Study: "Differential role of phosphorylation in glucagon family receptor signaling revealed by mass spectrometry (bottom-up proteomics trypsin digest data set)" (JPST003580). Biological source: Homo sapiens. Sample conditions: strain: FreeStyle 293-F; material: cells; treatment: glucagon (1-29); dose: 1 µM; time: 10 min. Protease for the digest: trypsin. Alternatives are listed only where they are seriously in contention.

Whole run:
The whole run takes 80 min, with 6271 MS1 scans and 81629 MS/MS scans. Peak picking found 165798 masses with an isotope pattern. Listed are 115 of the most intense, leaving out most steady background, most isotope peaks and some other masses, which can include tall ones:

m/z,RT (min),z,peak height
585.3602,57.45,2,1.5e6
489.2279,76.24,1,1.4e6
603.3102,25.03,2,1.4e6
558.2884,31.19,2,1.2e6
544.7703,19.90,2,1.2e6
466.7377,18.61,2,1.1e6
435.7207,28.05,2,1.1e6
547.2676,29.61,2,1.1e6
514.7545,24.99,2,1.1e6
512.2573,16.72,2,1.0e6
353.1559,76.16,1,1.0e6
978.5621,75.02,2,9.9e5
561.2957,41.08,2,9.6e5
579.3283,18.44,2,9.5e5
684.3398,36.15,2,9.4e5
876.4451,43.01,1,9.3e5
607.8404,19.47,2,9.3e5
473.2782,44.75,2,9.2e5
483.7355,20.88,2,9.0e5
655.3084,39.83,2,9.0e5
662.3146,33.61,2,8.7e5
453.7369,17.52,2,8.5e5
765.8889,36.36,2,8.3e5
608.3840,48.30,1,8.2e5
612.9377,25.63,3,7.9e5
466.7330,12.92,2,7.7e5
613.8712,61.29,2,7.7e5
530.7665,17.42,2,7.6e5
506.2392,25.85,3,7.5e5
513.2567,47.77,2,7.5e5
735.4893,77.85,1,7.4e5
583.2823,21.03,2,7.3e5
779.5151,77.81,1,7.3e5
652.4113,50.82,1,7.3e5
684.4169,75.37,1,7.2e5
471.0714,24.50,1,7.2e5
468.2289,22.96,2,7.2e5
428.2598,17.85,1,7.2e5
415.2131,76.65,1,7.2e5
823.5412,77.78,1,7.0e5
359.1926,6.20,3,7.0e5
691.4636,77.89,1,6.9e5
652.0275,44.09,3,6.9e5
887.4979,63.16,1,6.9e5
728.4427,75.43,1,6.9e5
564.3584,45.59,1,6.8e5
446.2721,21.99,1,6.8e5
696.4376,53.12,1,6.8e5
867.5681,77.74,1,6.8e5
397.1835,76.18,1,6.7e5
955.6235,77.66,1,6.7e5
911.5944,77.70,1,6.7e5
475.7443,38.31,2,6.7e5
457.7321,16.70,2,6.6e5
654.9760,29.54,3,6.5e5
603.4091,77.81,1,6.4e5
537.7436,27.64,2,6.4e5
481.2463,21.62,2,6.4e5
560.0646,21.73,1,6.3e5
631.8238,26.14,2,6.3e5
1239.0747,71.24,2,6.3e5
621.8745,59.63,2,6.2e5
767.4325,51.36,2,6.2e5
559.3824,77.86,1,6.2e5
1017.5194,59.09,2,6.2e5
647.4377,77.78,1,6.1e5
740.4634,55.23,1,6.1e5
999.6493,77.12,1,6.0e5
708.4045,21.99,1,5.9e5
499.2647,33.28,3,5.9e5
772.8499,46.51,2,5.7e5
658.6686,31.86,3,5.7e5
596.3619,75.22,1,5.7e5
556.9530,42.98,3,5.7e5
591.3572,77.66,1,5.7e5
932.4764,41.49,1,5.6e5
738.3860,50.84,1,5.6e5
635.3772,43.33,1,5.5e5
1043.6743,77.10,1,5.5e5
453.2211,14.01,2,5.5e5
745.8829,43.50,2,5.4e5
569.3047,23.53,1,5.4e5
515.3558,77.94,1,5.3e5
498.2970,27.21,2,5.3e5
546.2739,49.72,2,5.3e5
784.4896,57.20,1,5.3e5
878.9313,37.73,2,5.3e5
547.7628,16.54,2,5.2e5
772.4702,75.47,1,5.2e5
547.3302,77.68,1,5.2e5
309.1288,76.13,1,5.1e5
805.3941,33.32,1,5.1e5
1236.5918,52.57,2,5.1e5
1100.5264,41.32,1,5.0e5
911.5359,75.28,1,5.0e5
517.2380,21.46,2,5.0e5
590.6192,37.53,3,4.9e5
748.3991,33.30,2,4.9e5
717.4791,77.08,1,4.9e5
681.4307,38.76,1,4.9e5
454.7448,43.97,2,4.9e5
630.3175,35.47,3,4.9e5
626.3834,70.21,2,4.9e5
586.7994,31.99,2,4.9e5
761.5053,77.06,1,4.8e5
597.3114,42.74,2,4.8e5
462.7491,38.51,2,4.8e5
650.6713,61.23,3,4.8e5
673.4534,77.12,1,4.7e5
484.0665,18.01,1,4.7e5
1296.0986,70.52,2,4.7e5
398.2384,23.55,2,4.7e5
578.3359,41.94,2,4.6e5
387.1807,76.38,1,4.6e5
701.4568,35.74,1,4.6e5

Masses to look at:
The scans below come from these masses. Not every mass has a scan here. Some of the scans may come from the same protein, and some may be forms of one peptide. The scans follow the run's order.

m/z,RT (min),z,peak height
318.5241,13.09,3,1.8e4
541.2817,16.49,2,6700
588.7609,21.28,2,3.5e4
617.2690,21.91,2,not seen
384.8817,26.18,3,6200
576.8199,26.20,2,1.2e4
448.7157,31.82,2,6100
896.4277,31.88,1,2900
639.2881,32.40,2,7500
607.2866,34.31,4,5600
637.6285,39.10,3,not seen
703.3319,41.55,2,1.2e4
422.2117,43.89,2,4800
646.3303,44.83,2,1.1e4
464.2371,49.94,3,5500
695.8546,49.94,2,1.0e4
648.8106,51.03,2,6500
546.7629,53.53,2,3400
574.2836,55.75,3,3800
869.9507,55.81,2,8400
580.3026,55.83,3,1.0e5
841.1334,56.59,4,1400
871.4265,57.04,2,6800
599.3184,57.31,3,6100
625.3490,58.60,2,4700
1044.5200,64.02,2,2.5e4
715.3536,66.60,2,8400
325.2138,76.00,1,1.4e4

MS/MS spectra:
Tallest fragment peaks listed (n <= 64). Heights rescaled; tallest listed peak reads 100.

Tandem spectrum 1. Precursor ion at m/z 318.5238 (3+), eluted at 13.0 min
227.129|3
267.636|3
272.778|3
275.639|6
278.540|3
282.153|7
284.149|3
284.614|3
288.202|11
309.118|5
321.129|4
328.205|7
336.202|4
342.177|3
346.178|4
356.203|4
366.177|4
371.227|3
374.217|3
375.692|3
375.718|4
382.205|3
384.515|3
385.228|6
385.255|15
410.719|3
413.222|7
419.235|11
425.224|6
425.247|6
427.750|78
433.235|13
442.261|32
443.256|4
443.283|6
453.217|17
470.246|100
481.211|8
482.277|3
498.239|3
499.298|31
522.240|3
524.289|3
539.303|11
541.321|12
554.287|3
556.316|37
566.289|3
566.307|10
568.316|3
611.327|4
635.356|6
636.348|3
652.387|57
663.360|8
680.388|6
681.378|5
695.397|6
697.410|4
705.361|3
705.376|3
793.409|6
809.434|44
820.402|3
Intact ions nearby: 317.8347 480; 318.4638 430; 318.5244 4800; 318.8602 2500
Candidate peptides:
#1 LAREHGIR via the M+2 peak (confidence 20%)
#2 IAREHGIR via the M+2 peak (confidence 20%)
The sequence fits with Ile and with Leu.
Fragment annotation (first sequence): y2 288.202; y5 611.327; y4 482.277; b4-17^2 227.129

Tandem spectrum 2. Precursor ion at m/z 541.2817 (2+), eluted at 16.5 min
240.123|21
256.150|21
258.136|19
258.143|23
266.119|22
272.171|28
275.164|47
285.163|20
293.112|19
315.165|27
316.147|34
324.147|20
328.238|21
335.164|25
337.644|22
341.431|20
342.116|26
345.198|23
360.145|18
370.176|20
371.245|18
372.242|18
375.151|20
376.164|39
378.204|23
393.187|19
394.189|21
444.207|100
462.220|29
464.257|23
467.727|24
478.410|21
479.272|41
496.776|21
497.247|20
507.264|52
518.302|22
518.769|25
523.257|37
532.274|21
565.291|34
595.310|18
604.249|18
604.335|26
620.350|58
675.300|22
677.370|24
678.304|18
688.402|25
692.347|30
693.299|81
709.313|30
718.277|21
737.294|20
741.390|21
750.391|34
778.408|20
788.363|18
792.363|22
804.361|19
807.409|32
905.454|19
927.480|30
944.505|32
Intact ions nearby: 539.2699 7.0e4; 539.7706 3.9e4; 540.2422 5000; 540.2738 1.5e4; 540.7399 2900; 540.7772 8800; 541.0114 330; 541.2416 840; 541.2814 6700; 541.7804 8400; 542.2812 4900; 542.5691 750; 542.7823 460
Candidate peptides:
#1 HQQLLEE(+57.02)K (confidence 20%)
#2 HQQLLE(+57.02)EK (confidence 15%)
Localization is not certain.
Fragment annotation (first sequence): y3-18 444.207; b5 620.350; b4 507.264; a4 479.272; y2-17 316.147; y7 944.505; y7-17 927.480; y3 462.220; y2-18 315.165; b3 394.189; precursor-18^2 532.274

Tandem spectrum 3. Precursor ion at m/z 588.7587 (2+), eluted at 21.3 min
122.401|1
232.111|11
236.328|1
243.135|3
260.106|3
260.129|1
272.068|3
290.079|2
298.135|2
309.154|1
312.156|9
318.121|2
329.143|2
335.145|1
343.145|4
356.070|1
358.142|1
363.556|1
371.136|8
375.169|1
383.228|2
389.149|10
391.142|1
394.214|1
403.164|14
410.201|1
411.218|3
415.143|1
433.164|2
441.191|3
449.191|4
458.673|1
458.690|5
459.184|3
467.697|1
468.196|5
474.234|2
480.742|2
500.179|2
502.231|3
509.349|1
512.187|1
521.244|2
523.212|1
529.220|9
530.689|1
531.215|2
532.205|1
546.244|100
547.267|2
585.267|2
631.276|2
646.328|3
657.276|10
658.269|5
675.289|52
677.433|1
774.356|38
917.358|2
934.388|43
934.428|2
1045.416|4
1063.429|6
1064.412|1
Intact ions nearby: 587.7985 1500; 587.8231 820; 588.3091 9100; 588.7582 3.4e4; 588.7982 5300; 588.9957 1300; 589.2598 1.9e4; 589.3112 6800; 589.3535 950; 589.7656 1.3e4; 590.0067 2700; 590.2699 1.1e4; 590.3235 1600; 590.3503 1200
Candidate peptides:
#1 LEC(+57.02)VEPNC(+57.02)R (confidence 99%)
Fragment annotation: y4 546.244; y5 675.289; y7 934.388; y6 774.356; b3 403.164; int C(+57.02)V-28 232.111; y5-18 657.276; int EC(+57.02)V 389.149; y4-17 529.220; int EC(+57.02)V-18 371.136; y8 1063.429; y7-18^2 458.690; y3 449.191; y8-18 1045.416; int EC(+57.02)-18 272.068; int C(+57.02)V 260.106; b2 243.135; y7-17^2 459.184; b4 502.231; y7-17 917.358; b5 631.276; int EC(+57.02) 290.079; y2-17 318.121; y5-18^2 329.143; a4 474.234; y2 335.145; a3 375.169; y7^2 467.697; y8-18^2 523.212

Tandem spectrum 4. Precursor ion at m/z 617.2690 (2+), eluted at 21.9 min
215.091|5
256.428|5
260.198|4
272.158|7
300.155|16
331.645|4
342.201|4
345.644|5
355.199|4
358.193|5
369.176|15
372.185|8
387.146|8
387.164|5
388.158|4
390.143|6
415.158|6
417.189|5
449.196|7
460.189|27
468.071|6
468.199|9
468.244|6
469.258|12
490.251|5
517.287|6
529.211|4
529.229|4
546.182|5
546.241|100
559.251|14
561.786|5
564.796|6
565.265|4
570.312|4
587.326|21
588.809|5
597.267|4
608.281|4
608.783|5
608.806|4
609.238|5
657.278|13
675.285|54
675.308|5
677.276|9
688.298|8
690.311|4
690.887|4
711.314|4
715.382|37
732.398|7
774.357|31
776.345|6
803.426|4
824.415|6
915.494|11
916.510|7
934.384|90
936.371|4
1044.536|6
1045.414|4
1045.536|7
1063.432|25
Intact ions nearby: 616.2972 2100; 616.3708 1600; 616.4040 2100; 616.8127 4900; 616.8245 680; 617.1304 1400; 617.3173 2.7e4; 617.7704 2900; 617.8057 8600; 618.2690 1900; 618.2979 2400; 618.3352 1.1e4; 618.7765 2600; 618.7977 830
Relative to scan 3, this peptide measures about 57.02 Da heavier. Shared peaks include scan 3's y3, y4, y5, y6, y7 and y8. Moved by the same mass: scan 3's b2 to 300.155, b3 to 460.189, b4 to 559.251, b5 to 688.298.
Candidate peptides:
#1 (+57.02)-LEC(+57.02)VEPNC(+57.02)R (confidence 90%)
Fragment annotation: y4 546.241; y7 934.384; y5 675.285; y6 774.357; b3 460.189; y8 1063.432; b2 300.155; b4 559.251; y5-18 657.278; b5 688.298; a2 272.158; y3 449.196; y4-17 529.211; y8-18 1045.414

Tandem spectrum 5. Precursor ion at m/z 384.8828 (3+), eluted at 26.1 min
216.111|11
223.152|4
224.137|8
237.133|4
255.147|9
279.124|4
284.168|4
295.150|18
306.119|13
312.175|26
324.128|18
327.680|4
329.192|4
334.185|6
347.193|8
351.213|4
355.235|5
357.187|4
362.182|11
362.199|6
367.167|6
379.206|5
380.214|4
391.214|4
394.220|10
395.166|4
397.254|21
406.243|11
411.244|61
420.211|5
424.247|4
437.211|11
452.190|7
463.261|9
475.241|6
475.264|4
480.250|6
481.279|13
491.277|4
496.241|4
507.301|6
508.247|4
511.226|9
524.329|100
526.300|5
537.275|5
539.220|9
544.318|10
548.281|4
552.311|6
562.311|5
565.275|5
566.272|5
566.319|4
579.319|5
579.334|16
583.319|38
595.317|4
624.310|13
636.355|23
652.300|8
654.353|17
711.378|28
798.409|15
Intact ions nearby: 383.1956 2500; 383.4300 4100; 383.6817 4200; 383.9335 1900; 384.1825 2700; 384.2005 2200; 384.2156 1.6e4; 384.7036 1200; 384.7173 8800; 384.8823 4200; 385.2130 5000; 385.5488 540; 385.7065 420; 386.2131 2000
Candidate peptides:
#1 QLLSGAGEHLK (confidence 99%)
Fragment annotation: y5 583.319; y7 711.378; y6-18 636.355; y3 397.254; int GEH 324.128; y6 654.353; y8 798.409; int GEH-18 306.119; b5-18 481.279; int GEHL 437.211; b2-18 224.137; y7-18^2 347.193; b6-18 552.311; b3 355.235; y4 526.300; precursor-17^3 379.206; y6^2 327.680; int AGEH 395.166

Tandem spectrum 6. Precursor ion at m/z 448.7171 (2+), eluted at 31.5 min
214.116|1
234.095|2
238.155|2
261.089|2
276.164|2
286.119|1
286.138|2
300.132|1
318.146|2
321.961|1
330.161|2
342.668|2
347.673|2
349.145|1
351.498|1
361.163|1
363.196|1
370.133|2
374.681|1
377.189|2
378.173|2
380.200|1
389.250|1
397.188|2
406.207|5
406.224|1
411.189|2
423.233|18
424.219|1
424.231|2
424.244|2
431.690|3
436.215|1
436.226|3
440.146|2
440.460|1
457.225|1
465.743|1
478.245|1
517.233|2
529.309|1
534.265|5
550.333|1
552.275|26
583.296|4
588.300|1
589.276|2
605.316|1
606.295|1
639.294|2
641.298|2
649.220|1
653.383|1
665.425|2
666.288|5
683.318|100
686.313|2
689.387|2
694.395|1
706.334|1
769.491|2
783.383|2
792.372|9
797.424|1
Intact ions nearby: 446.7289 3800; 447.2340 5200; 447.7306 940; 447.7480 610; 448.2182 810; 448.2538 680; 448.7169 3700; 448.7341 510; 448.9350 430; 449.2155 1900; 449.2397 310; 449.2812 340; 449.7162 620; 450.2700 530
Candidate peptides:
#1 NVMEFTR (confidence 95%)
Fragment annotation: y5 683.318; y4 552.275; y3 423.233; y3-17 406.207; y5-17 666.288; y4-18 534.265; y2 276.164; int ME 261.089; b2 214.116

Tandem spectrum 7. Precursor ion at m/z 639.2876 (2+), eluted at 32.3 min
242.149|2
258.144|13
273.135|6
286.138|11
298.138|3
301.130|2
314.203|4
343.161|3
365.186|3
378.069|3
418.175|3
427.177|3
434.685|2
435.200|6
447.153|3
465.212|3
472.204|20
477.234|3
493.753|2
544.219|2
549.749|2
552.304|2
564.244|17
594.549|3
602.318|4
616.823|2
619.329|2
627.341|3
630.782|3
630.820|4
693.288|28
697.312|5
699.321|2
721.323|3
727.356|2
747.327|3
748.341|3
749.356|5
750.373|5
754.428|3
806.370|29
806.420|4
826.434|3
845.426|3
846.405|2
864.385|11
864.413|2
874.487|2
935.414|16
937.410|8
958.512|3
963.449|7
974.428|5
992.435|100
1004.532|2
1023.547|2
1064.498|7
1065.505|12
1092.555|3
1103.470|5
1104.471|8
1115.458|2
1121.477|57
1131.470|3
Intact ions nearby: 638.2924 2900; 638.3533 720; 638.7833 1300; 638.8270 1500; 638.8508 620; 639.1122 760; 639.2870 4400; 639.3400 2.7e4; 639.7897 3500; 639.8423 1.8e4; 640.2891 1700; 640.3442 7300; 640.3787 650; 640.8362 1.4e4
Candidate peptides:
#1 (+57.02)-VEGELEEMER (confidence 85%)
Fragment annotation: y8 992.435; y9 1121.477; y6 806.370; y5 693.288; b4 472.204; y4 564.244; y7 935.414; a2 258.144; b2 286.138; y3 435.200; b3 343.161; y3-17 418.175

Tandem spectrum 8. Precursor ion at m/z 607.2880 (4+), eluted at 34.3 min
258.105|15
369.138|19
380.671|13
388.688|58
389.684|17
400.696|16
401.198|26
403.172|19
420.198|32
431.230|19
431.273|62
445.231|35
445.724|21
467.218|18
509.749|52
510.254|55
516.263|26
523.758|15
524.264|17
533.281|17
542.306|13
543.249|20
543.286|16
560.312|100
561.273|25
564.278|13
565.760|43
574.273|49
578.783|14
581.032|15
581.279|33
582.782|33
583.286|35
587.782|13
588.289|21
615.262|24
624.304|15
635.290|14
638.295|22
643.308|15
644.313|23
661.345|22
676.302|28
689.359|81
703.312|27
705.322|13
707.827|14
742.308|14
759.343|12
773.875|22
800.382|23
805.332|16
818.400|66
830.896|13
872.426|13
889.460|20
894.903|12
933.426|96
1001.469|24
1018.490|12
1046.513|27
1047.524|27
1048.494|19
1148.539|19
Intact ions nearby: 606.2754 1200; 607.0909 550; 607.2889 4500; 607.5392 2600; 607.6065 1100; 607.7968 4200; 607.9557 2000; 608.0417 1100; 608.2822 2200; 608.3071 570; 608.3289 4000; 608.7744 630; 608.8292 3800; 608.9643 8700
Candidate peptides: unidentified

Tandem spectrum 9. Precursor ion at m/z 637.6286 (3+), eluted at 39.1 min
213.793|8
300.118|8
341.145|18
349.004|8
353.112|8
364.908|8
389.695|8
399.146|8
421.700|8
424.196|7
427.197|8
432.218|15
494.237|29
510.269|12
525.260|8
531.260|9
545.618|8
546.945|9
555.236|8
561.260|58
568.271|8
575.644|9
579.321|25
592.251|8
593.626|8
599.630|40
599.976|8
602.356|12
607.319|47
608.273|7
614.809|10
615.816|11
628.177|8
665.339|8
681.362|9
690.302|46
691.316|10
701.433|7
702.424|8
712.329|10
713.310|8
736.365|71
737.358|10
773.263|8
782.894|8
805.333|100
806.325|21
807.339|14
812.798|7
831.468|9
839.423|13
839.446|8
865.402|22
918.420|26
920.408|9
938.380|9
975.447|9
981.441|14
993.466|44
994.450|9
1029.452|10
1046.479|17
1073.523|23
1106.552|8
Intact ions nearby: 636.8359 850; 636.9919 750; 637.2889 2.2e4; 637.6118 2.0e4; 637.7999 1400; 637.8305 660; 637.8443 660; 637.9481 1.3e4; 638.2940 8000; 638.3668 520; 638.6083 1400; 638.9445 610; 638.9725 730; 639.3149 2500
Candidate peptides:
#1 HIQDLEEQLDEEEGAR (confidence 99%)
Fragment annotation: y7 805.333; b6 736.365; y5 561.260; b5 607.319; y6 690.302; b8 993.466; b4 494.237; y8 918.420; b7 865.402; y9 1046.479; y4 432.218; y9-17 1029.452; b8-18 975.447; b9 1106.552; b7-18^2 424.196

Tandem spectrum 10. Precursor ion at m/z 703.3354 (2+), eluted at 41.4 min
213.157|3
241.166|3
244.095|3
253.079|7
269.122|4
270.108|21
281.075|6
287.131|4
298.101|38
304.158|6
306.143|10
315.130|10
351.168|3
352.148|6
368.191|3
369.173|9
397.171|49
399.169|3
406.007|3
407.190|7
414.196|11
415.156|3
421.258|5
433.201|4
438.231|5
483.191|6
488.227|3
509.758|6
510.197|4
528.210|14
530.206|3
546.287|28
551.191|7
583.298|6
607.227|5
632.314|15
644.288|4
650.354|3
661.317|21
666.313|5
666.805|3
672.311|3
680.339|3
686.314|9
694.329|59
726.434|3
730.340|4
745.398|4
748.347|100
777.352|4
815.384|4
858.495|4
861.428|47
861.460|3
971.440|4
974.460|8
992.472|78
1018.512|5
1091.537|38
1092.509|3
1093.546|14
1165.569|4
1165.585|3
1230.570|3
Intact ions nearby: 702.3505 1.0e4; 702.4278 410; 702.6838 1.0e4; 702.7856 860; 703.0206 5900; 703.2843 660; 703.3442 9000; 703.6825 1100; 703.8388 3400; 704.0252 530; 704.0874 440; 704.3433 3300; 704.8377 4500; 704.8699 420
Candidate peptides:
#1 QE(+57.02)VMISDLEER (confidence 40%)
#2 (+57.02)-QEVMISDLEER (confidence 25%)
Localization is not certain.
Fragment annotation (first sequence): y6 748.347; y8 992.472; precursor-18^2 694.329; b3-17 397.171; y7 861.428; y9 1091.537; b2-17 298.101; y4 546.287; y5 661.317; b4-17 528.210; b3 414.196; b2 315.130; y8-18 974.460; y2 304.158; y5-17 644.288; y3 433.201; y6-18 730.340; a2 287.131; y8-17^2 488.227

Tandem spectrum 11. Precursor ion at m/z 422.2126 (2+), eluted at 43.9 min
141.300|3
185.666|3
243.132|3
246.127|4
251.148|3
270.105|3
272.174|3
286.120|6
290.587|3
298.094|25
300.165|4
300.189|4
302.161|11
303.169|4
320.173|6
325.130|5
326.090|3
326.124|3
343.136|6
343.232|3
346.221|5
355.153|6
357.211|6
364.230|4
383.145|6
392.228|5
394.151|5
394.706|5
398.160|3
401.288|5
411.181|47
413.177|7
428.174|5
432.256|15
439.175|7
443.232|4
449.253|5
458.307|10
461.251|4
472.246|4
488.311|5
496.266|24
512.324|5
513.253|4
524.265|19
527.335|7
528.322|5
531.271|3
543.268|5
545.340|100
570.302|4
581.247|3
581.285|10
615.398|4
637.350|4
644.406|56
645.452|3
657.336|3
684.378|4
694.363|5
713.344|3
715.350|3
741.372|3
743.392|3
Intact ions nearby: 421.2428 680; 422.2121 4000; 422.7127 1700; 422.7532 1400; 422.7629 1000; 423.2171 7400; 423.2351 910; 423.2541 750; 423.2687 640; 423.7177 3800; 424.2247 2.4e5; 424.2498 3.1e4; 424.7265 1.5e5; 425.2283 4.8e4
Candidate peptides:
#1 LC(+57.02)HLLGM (confidence 80%)
Fragment annotation: b3 411.181; b4 524.265; y5 570.302; b5 637.350; a2 246.127

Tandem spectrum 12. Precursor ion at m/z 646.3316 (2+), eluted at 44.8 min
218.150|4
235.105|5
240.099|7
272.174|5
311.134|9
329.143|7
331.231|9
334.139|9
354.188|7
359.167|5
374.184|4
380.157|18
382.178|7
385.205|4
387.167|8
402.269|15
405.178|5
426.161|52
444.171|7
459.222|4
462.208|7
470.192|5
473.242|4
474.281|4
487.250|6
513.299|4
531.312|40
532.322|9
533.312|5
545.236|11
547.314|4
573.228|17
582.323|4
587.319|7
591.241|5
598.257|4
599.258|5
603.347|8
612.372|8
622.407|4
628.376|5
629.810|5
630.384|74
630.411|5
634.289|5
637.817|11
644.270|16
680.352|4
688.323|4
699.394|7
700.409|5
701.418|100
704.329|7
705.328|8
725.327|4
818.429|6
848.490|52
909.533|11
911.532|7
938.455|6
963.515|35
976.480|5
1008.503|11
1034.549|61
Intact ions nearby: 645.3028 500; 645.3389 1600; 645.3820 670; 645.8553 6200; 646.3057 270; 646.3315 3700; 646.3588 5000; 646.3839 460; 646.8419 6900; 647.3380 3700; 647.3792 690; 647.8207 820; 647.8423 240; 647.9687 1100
Candidate peptides:
#1 EQADFAVEALAK (confidence 99%)
Fragment annotation: y7 701.418; y6 630.384; y10 1034.549; b4-18 426.161; y8 848.490; y5 531.312; y9 963.515; b5-18 573.228; b6-18 644.270; y4 402.269; precursor-17^2 637.817; b3-18 311.134; int ADF 334.139; y3 331.231; y6-18 612.372; b3 329.143; b2-18 240.099; b4 444.171; int ADFA 405.178; b5 591.241; y5-18 513.299; y2 218.150; int EALA 385.205

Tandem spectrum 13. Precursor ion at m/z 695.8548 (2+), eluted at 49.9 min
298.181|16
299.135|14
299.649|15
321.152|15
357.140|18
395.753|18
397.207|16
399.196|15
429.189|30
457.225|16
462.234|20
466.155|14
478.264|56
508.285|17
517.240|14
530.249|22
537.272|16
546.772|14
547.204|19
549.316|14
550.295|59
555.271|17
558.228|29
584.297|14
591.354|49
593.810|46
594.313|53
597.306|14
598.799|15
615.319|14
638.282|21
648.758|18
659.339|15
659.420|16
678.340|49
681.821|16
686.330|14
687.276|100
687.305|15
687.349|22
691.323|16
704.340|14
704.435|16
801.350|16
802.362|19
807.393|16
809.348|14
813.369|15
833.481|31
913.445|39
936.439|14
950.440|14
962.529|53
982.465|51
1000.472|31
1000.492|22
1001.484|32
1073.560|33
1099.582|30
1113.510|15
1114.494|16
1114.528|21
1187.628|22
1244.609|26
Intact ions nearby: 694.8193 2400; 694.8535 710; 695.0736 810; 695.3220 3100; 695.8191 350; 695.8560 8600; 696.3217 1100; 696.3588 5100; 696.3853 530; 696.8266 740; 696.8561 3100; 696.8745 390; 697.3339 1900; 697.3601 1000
Candidate peptides:
#1 GFSHEEILSMLK (confidence 99%)
Fragment annotation: b6 687.276; y9^2 550.295; y4 478.264; y10^2 isotope 594.313; y8 962.529; b9-18 982.465; y5 591.354; y10^2 593.810; b8 913.445; b9 isotope 1001.484; y7 833.481; b9 1000.472; b4 429.189; y9 1099.582; b5 558.228; b11 1244.609; precursor-17^2 687.349; y6 704.435; b8^2 457.225; b10-18 1113.510

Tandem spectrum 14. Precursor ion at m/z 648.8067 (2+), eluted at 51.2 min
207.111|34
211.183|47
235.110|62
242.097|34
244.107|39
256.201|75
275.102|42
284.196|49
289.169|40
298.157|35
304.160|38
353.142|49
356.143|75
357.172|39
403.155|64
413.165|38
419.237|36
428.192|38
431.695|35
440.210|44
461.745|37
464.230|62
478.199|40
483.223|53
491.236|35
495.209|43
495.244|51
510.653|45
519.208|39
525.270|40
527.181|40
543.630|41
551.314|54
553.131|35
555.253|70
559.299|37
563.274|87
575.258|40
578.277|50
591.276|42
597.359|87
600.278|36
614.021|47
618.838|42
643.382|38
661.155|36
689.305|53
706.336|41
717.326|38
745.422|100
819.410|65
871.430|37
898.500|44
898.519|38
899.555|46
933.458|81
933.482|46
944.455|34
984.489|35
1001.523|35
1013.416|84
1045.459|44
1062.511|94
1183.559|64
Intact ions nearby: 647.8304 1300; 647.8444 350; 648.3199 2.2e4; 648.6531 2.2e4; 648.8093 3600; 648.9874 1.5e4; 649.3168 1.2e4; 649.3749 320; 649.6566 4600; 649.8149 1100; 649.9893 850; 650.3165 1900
Candidate peptides:
#1 SFENIQNWMK (confidence 99%)
Fragment annotation: y8 1062.511; y7 933.458; y6 819.410; y3 464.230; b2 235.110; y5-17 689.305; y4 578.277; y8-17 1045.459; b5 591.276; y5 706.336; b4 478.199; a2 207.111

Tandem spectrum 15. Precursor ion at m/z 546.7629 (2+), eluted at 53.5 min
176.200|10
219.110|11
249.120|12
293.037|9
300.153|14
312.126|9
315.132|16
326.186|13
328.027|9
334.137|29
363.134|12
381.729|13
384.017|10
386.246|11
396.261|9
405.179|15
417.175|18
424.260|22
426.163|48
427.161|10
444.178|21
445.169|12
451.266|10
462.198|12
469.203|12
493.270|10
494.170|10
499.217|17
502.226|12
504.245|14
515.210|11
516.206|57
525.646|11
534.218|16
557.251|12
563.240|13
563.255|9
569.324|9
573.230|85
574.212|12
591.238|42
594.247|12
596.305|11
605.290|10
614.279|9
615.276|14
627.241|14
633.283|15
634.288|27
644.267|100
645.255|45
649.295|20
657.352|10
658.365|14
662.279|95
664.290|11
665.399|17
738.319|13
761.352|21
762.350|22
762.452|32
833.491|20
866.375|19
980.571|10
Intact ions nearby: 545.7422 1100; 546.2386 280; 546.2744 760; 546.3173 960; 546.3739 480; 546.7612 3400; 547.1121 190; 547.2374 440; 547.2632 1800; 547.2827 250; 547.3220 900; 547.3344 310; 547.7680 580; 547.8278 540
Candidate peptides:
#1 EQADFAVEAL (confidence 60%)
Fragment annotation: b6-18 644.267; b6 662.279; b5-18 573.230; b4-18 426.163; b6-17 645.255; b5 591.238; int ADF 334.137; b7 761.352; b4 444.178; int QAD 315.132; int ADFA 405.179; int AVE 300.153; b5-17 574.212; int QADF 462.198

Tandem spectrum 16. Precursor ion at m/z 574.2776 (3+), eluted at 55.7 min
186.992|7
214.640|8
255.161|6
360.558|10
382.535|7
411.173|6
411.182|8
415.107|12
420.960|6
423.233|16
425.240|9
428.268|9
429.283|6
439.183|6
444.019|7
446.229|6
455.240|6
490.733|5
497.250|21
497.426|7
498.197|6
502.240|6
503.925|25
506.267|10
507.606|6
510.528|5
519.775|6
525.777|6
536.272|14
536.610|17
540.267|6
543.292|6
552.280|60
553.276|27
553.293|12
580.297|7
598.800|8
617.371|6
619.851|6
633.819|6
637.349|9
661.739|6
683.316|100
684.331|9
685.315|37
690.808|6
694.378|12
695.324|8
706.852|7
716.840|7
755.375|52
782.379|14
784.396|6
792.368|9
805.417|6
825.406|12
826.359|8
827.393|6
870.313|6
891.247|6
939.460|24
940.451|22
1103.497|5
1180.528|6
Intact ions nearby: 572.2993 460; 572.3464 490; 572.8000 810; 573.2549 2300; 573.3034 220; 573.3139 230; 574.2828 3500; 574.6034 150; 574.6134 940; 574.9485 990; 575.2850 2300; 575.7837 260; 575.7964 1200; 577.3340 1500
Against scan 6, this peptide measures about 824.39 Da heavier. Shared peaks include scan 6's y3, y4 and y5.
Candidate peptides:
#1 LC(+57.02)HLLGMNVMEFTR (confidence 99%)
Fragment annotation: y5 683.316; y4 552.280; b8 939.460; y3 423.233; y6 782.379; b6 694.378; b7 825.406; b5 637.349; b3 411.182; y10-17 1180.528

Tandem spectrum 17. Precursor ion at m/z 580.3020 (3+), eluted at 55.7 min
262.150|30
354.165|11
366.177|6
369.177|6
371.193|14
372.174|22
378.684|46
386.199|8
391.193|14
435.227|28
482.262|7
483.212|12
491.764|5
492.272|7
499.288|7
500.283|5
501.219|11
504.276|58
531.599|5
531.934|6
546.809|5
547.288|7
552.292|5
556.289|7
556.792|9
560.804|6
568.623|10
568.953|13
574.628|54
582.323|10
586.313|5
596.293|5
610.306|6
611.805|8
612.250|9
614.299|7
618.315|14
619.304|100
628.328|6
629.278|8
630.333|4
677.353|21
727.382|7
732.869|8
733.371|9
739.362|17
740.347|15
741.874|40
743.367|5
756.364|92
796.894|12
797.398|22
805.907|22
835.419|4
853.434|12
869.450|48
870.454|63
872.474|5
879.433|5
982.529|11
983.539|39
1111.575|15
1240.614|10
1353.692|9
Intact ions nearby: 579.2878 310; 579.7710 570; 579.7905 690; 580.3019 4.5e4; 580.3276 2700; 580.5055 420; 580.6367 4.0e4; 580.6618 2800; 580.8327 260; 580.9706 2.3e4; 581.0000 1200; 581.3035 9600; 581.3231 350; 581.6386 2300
Candidate peptides:
#1 KQELEEILHDLESR (confidence 99%)
Fragment annotation: y5 619.304; y6 756.364; b7 870.454; y4 504.276; precursor-17^3 574.628; y7 869.450; y6^2 378.684; y12^2 741.874; b8 983.539; y2 262.150; y7^2 435.227; int ELE 372.174; y13-18^2 isotope 797.398; y13^2 805.907; y11^2 677.353; b6-18 739.362; y9 1111.575; b6-17 740.347; int QEL 371.193; y3 391.193; b10^2 618.315; y13-18^2 796.894; b7-17 853.434; y8 982.529; int ELEE 501.219; int ELE-18 354.165; y10 1240.614; y11 1353.692; y12-18^2 isotope 733.371; y9^2 isotope 556.792; b3 386.199; y10-18^2 611.805; y12-18^2 732.869; y9-18^2 547.288; b8^2 492.272; b4 499.288; y9^2 556.289; b4-17 482.262; int LHD 366.177; b5 628.328; b9^2 560.804; b3-17 369.177; y8^2 491.764; b9-17^2 552.292

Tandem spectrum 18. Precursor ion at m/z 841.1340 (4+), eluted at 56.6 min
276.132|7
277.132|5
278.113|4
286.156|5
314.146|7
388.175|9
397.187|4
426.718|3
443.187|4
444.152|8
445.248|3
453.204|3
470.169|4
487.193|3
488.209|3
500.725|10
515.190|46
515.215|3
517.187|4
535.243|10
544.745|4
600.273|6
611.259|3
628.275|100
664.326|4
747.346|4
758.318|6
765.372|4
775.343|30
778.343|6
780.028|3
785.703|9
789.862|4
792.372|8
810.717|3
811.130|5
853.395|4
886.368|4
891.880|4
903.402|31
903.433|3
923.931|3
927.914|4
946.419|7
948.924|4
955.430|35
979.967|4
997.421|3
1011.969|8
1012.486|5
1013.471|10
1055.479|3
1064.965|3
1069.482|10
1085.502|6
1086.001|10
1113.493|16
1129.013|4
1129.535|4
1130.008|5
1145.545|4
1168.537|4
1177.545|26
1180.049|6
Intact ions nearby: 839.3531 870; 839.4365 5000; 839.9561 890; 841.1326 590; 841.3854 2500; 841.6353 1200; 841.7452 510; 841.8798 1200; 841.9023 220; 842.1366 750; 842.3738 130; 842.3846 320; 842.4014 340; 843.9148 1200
Candidate peptides:
#1 (+57.02)-C(+57.02)PEALFQPC(+57.02)FLGMESC(+57.02)GIHETTFNSIMK (confidence 40%)
Fragment annotation: b5 628.275; b4 515.190; b7 903.402; b6 775.343; b3 444.152; a6 747.346; b7-17 886.368; a4 487.193

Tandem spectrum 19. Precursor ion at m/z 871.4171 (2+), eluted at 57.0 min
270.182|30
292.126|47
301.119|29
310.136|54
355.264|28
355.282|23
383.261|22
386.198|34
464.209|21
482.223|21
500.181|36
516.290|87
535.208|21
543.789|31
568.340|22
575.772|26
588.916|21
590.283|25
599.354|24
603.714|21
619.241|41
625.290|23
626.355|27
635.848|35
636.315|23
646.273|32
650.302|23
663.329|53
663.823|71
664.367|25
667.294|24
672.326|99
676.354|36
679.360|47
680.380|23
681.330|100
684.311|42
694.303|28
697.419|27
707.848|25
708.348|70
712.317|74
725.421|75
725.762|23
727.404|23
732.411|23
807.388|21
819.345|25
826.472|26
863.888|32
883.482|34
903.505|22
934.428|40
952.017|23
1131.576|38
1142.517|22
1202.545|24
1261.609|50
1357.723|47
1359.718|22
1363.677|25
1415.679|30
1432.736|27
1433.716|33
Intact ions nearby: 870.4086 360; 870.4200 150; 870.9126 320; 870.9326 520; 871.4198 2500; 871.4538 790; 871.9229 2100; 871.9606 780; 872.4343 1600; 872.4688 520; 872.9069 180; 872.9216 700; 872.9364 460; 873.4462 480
Candidate peptides:
#1 IVGLDQVTGM(+15.99)TETAFGS (confidence 99%)
Fragment annotation: b7 725.421; y7 712.317; y3 310.136; y3-18 292.126; b11 1131.576; b9 883.482; b14-17 1415.679; b3 270.182; y7-18 694.303; b6 626.355; b8 826.472; b4 383.261; y5 482.223; y5-18 464.209

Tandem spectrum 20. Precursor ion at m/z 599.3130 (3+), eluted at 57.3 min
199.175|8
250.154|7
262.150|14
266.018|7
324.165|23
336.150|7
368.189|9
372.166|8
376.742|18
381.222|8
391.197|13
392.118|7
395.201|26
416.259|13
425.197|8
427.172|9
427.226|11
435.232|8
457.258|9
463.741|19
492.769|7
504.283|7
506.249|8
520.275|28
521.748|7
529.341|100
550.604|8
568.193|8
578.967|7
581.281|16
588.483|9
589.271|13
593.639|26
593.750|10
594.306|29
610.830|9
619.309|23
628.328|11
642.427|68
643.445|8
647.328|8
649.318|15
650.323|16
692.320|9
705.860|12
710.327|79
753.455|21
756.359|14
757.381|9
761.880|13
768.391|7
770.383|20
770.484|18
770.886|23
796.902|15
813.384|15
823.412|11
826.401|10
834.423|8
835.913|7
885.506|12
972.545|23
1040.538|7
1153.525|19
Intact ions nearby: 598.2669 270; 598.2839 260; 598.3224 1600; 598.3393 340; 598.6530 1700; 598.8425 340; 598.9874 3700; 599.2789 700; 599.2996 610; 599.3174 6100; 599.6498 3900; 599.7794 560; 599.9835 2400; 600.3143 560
Candidate peptides: no confident match

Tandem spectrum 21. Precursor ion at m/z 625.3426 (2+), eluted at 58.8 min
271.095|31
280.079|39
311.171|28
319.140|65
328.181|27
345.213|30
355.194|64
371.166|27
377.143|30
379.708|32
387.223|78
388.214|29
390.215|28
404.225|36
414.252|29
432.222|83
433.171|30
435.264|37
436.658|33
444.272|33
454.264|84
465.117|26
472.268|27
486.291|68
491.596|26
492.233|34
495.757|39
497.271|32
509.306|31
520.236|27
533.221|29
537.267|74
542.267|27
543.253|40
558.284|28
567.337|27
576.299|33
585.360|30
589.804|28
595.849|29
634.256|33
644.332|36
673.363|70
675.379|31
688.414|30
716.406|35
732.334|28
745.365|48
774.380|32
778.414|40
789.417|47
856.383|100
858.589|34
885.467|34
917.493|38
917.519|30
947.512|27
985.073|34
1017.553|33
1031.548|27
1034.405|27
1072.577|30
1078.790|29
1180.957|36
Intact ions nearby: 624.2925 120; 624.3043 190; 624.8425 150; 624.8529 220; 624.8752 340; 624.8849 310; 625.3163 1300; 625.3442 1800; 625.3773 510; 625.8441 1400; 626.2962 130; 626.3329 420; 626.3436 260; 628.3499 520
Candidate peptides:
#1 VVSSVLQFGNIS (confidence 80%)
Fragment annotation: b5-18 454.264; y5 537.267; b4-18 355.194; y7 778.414; b9 917.519; b6 585.360; b5 472.268; b10 1031.548; y5-17 520.236

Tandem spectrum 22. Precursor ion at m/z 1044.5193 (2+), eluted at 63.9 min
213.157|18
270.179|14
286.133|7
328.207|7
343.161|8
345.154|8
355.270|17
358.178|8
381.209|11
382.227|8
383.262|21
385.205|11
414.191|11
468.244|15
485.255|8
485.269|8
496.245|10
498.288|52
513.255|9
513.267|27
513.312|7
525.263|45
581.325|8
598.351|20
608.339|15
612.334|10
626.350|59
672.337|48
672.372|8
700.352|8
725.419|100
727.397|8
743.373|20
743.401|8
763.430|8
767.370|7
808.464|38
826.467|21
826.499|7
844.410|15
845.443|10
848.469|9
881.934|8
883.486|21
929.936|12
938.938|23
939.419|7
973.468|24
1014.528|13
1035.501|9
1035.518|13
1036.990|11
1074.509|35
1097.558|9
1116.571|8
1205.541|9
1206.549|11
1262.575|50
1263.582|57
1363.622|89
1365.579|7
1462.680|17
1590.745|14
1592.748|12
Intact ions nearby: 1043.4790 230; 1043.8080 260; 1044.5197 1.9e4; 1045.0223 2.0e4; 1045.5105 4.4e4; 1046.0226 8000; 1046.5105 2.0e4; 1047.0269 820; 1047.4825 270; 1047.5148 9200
Against scan 19, the neutral mass is about 346.20 Da heavier. Recurring here: that scan's b3, b4, b6, b7, b8 and b9.
Candidate peptides:
#1 IVGLDQVTGMTETAFGSAYK (confidence 99%)
Fragment annotation: b7 725.419; y13 1363.622; b6 626.350; y12 isotope 1263.582; b5 498.288; y12 1262.575; y6 672.337; y5 525.263; b8-18 808.464; y10 1074.509; y9 973.468; b8 826.467; b9 883.486; b4 383.262; y7 743.373; a6 598.351; b2 213.157; a4 355.270; y14 1462.680; y4 468.244; b6-18 608.339; y8 844.410; b3 270.179; y15 1590.745; precursor-18^2 1035.518; b10 1014.528; y18-17^2 929.936; y11 isotope 1206.549; int VGLD 385.205; y3 381.209; y11 1205.541; b11-18 1097.558; int DQV 343.161

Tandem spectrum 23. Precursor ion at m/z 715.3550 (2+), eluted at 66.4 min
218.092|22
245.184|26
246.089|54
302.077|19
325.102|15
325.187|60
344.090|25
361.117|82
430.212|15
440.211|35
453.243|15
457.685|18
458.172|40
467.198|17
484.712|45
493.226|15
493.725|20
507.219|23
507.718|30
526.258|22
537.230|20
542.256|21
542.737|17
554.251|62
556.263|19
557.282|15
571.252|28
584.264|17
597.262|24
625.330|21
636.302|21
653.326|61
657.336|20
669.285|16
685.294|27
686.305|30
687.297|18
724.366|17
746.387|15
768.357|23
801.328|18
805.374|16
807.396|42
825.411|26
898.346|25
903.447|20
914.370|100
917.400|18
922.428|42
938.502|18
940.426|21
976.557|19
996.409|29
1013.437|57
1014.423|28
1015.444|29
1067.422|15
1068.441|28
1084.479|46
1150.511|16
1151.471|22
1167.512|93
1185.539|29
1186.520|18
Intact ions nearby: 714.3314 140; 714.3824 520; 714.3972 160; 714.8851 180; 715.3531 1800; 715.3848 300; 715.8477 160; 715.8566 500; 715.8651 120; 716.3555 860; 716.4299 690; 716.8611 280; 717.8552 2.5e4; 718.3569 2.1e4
Candidate peptides:
#1 NMDPLNDNVATLL (confidence 99%)
Fragment annotation: b8 914.370; b11-18 1167.512; b3 361.117; int PLNDNV 653.326; int PLN 325.187; b9 1013.437; b2 246.089; b10 1084.479; b4 458.172; int DPLN 440.211; b9-17 996.409; b11 1185.539; b5 571.252; b6 685.294; y2 245.184; b3-17 344.090; a2 218.092

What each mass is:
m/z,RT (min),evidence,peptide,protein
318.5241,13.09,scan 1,LAREHGIR via the M+2 peak (only a guess),"RAB13 (or a close relative), if the peptide is right"
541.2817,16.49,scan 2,HQQLLEE(+57.02)K (only a guess),"MYH10, if the peptide is right"
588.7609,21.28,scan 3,LEC(+57.02)VEPNC(+57.02)R,RPL36A (or a close relative)
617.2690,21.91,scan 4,(+57.02)-LEC(+57.02)VEPNC(+57.02)R,RPL36A (or a close relative)
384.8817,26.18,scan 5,QLLSGAGEHLK,MYH10
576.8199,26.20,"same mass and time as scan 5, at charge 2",QLLSGAGEHLK,MYH10
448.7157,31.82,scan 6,NVMEFTR,MYH10
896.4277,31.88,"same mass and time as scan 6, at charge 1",NVMEFTR,MYH10
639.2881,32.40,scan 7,(+57.02)-VEGELEEMER,MYH10
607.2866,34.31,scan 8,not assigned,-
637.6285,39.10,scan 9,HIQDLEEQLDEEEGAR,MYH10
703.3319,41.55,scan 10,QE(+57.02)VMISDLEER (only a guess),"MYH10, if the peptide is right"
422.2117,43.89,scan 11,LC(+57.02)HLLGM (uncertain),"MYH10 (or a close relative), if the peptide is right"
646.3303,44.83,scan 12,EQADFAVEALAK,MYH10 (or a close relative)
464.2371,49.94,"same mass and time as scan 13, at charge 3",GFSHEEILSMLK,MYH10
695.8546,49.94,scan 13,GFSHEEILSMLK,MYH10
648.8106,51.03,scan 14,SFENIQNWMK,RAB13
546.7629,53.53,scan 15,EQADFAVEAL (uncertain),"MYH10 (or a close relative), if the peptide is right"
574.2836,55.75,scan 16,LC(+57.02)HLLGMNVMEFTR,MYH10
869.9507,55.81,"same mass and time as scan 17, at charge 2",KQELEEILHDLESR,MYH10
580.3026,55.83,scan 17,KQELEEILHDLESR,MYH10
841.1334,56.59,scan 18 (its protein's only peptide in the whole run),(+57.02)-C(+57.02)PEALFQPC(+57.02)FLGMESC(+57.02)GIHETTFNSIMK (only a guess),"POTEE (or a close relative), if the peptide is right (rests on one peptide)"
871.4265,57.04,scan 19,IVGLDQVTGM(+15.99)TETAFGS,MYH10
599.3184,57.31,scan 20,not assigned,-
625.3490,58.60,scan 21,VVSSVLQFGNIS (uncertain),"MYH10, if the peptide is right"
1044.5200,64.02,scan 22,IVGLDQVTGMTETAFGSAYK,MYH10
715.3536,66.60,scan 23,NMDPLNDNVATLL,MYH10
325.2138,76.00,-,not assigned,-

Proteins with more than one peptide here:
- Scans 5, 6, 7, 9, 12, 13, 16, 17, 19, 22 and 23: 11 peptides of Myosin-10 (MYH10, P35580). These scans cover residues 286-296, 337-348, 381-394, 415-426, 595-607, 625-644, 871-880, 917-930 and 951-966 of its 1976 residues. 1 of the peptides could also come from a close relative. Scans 2, 10, 11, 15 and 21 may belong here too.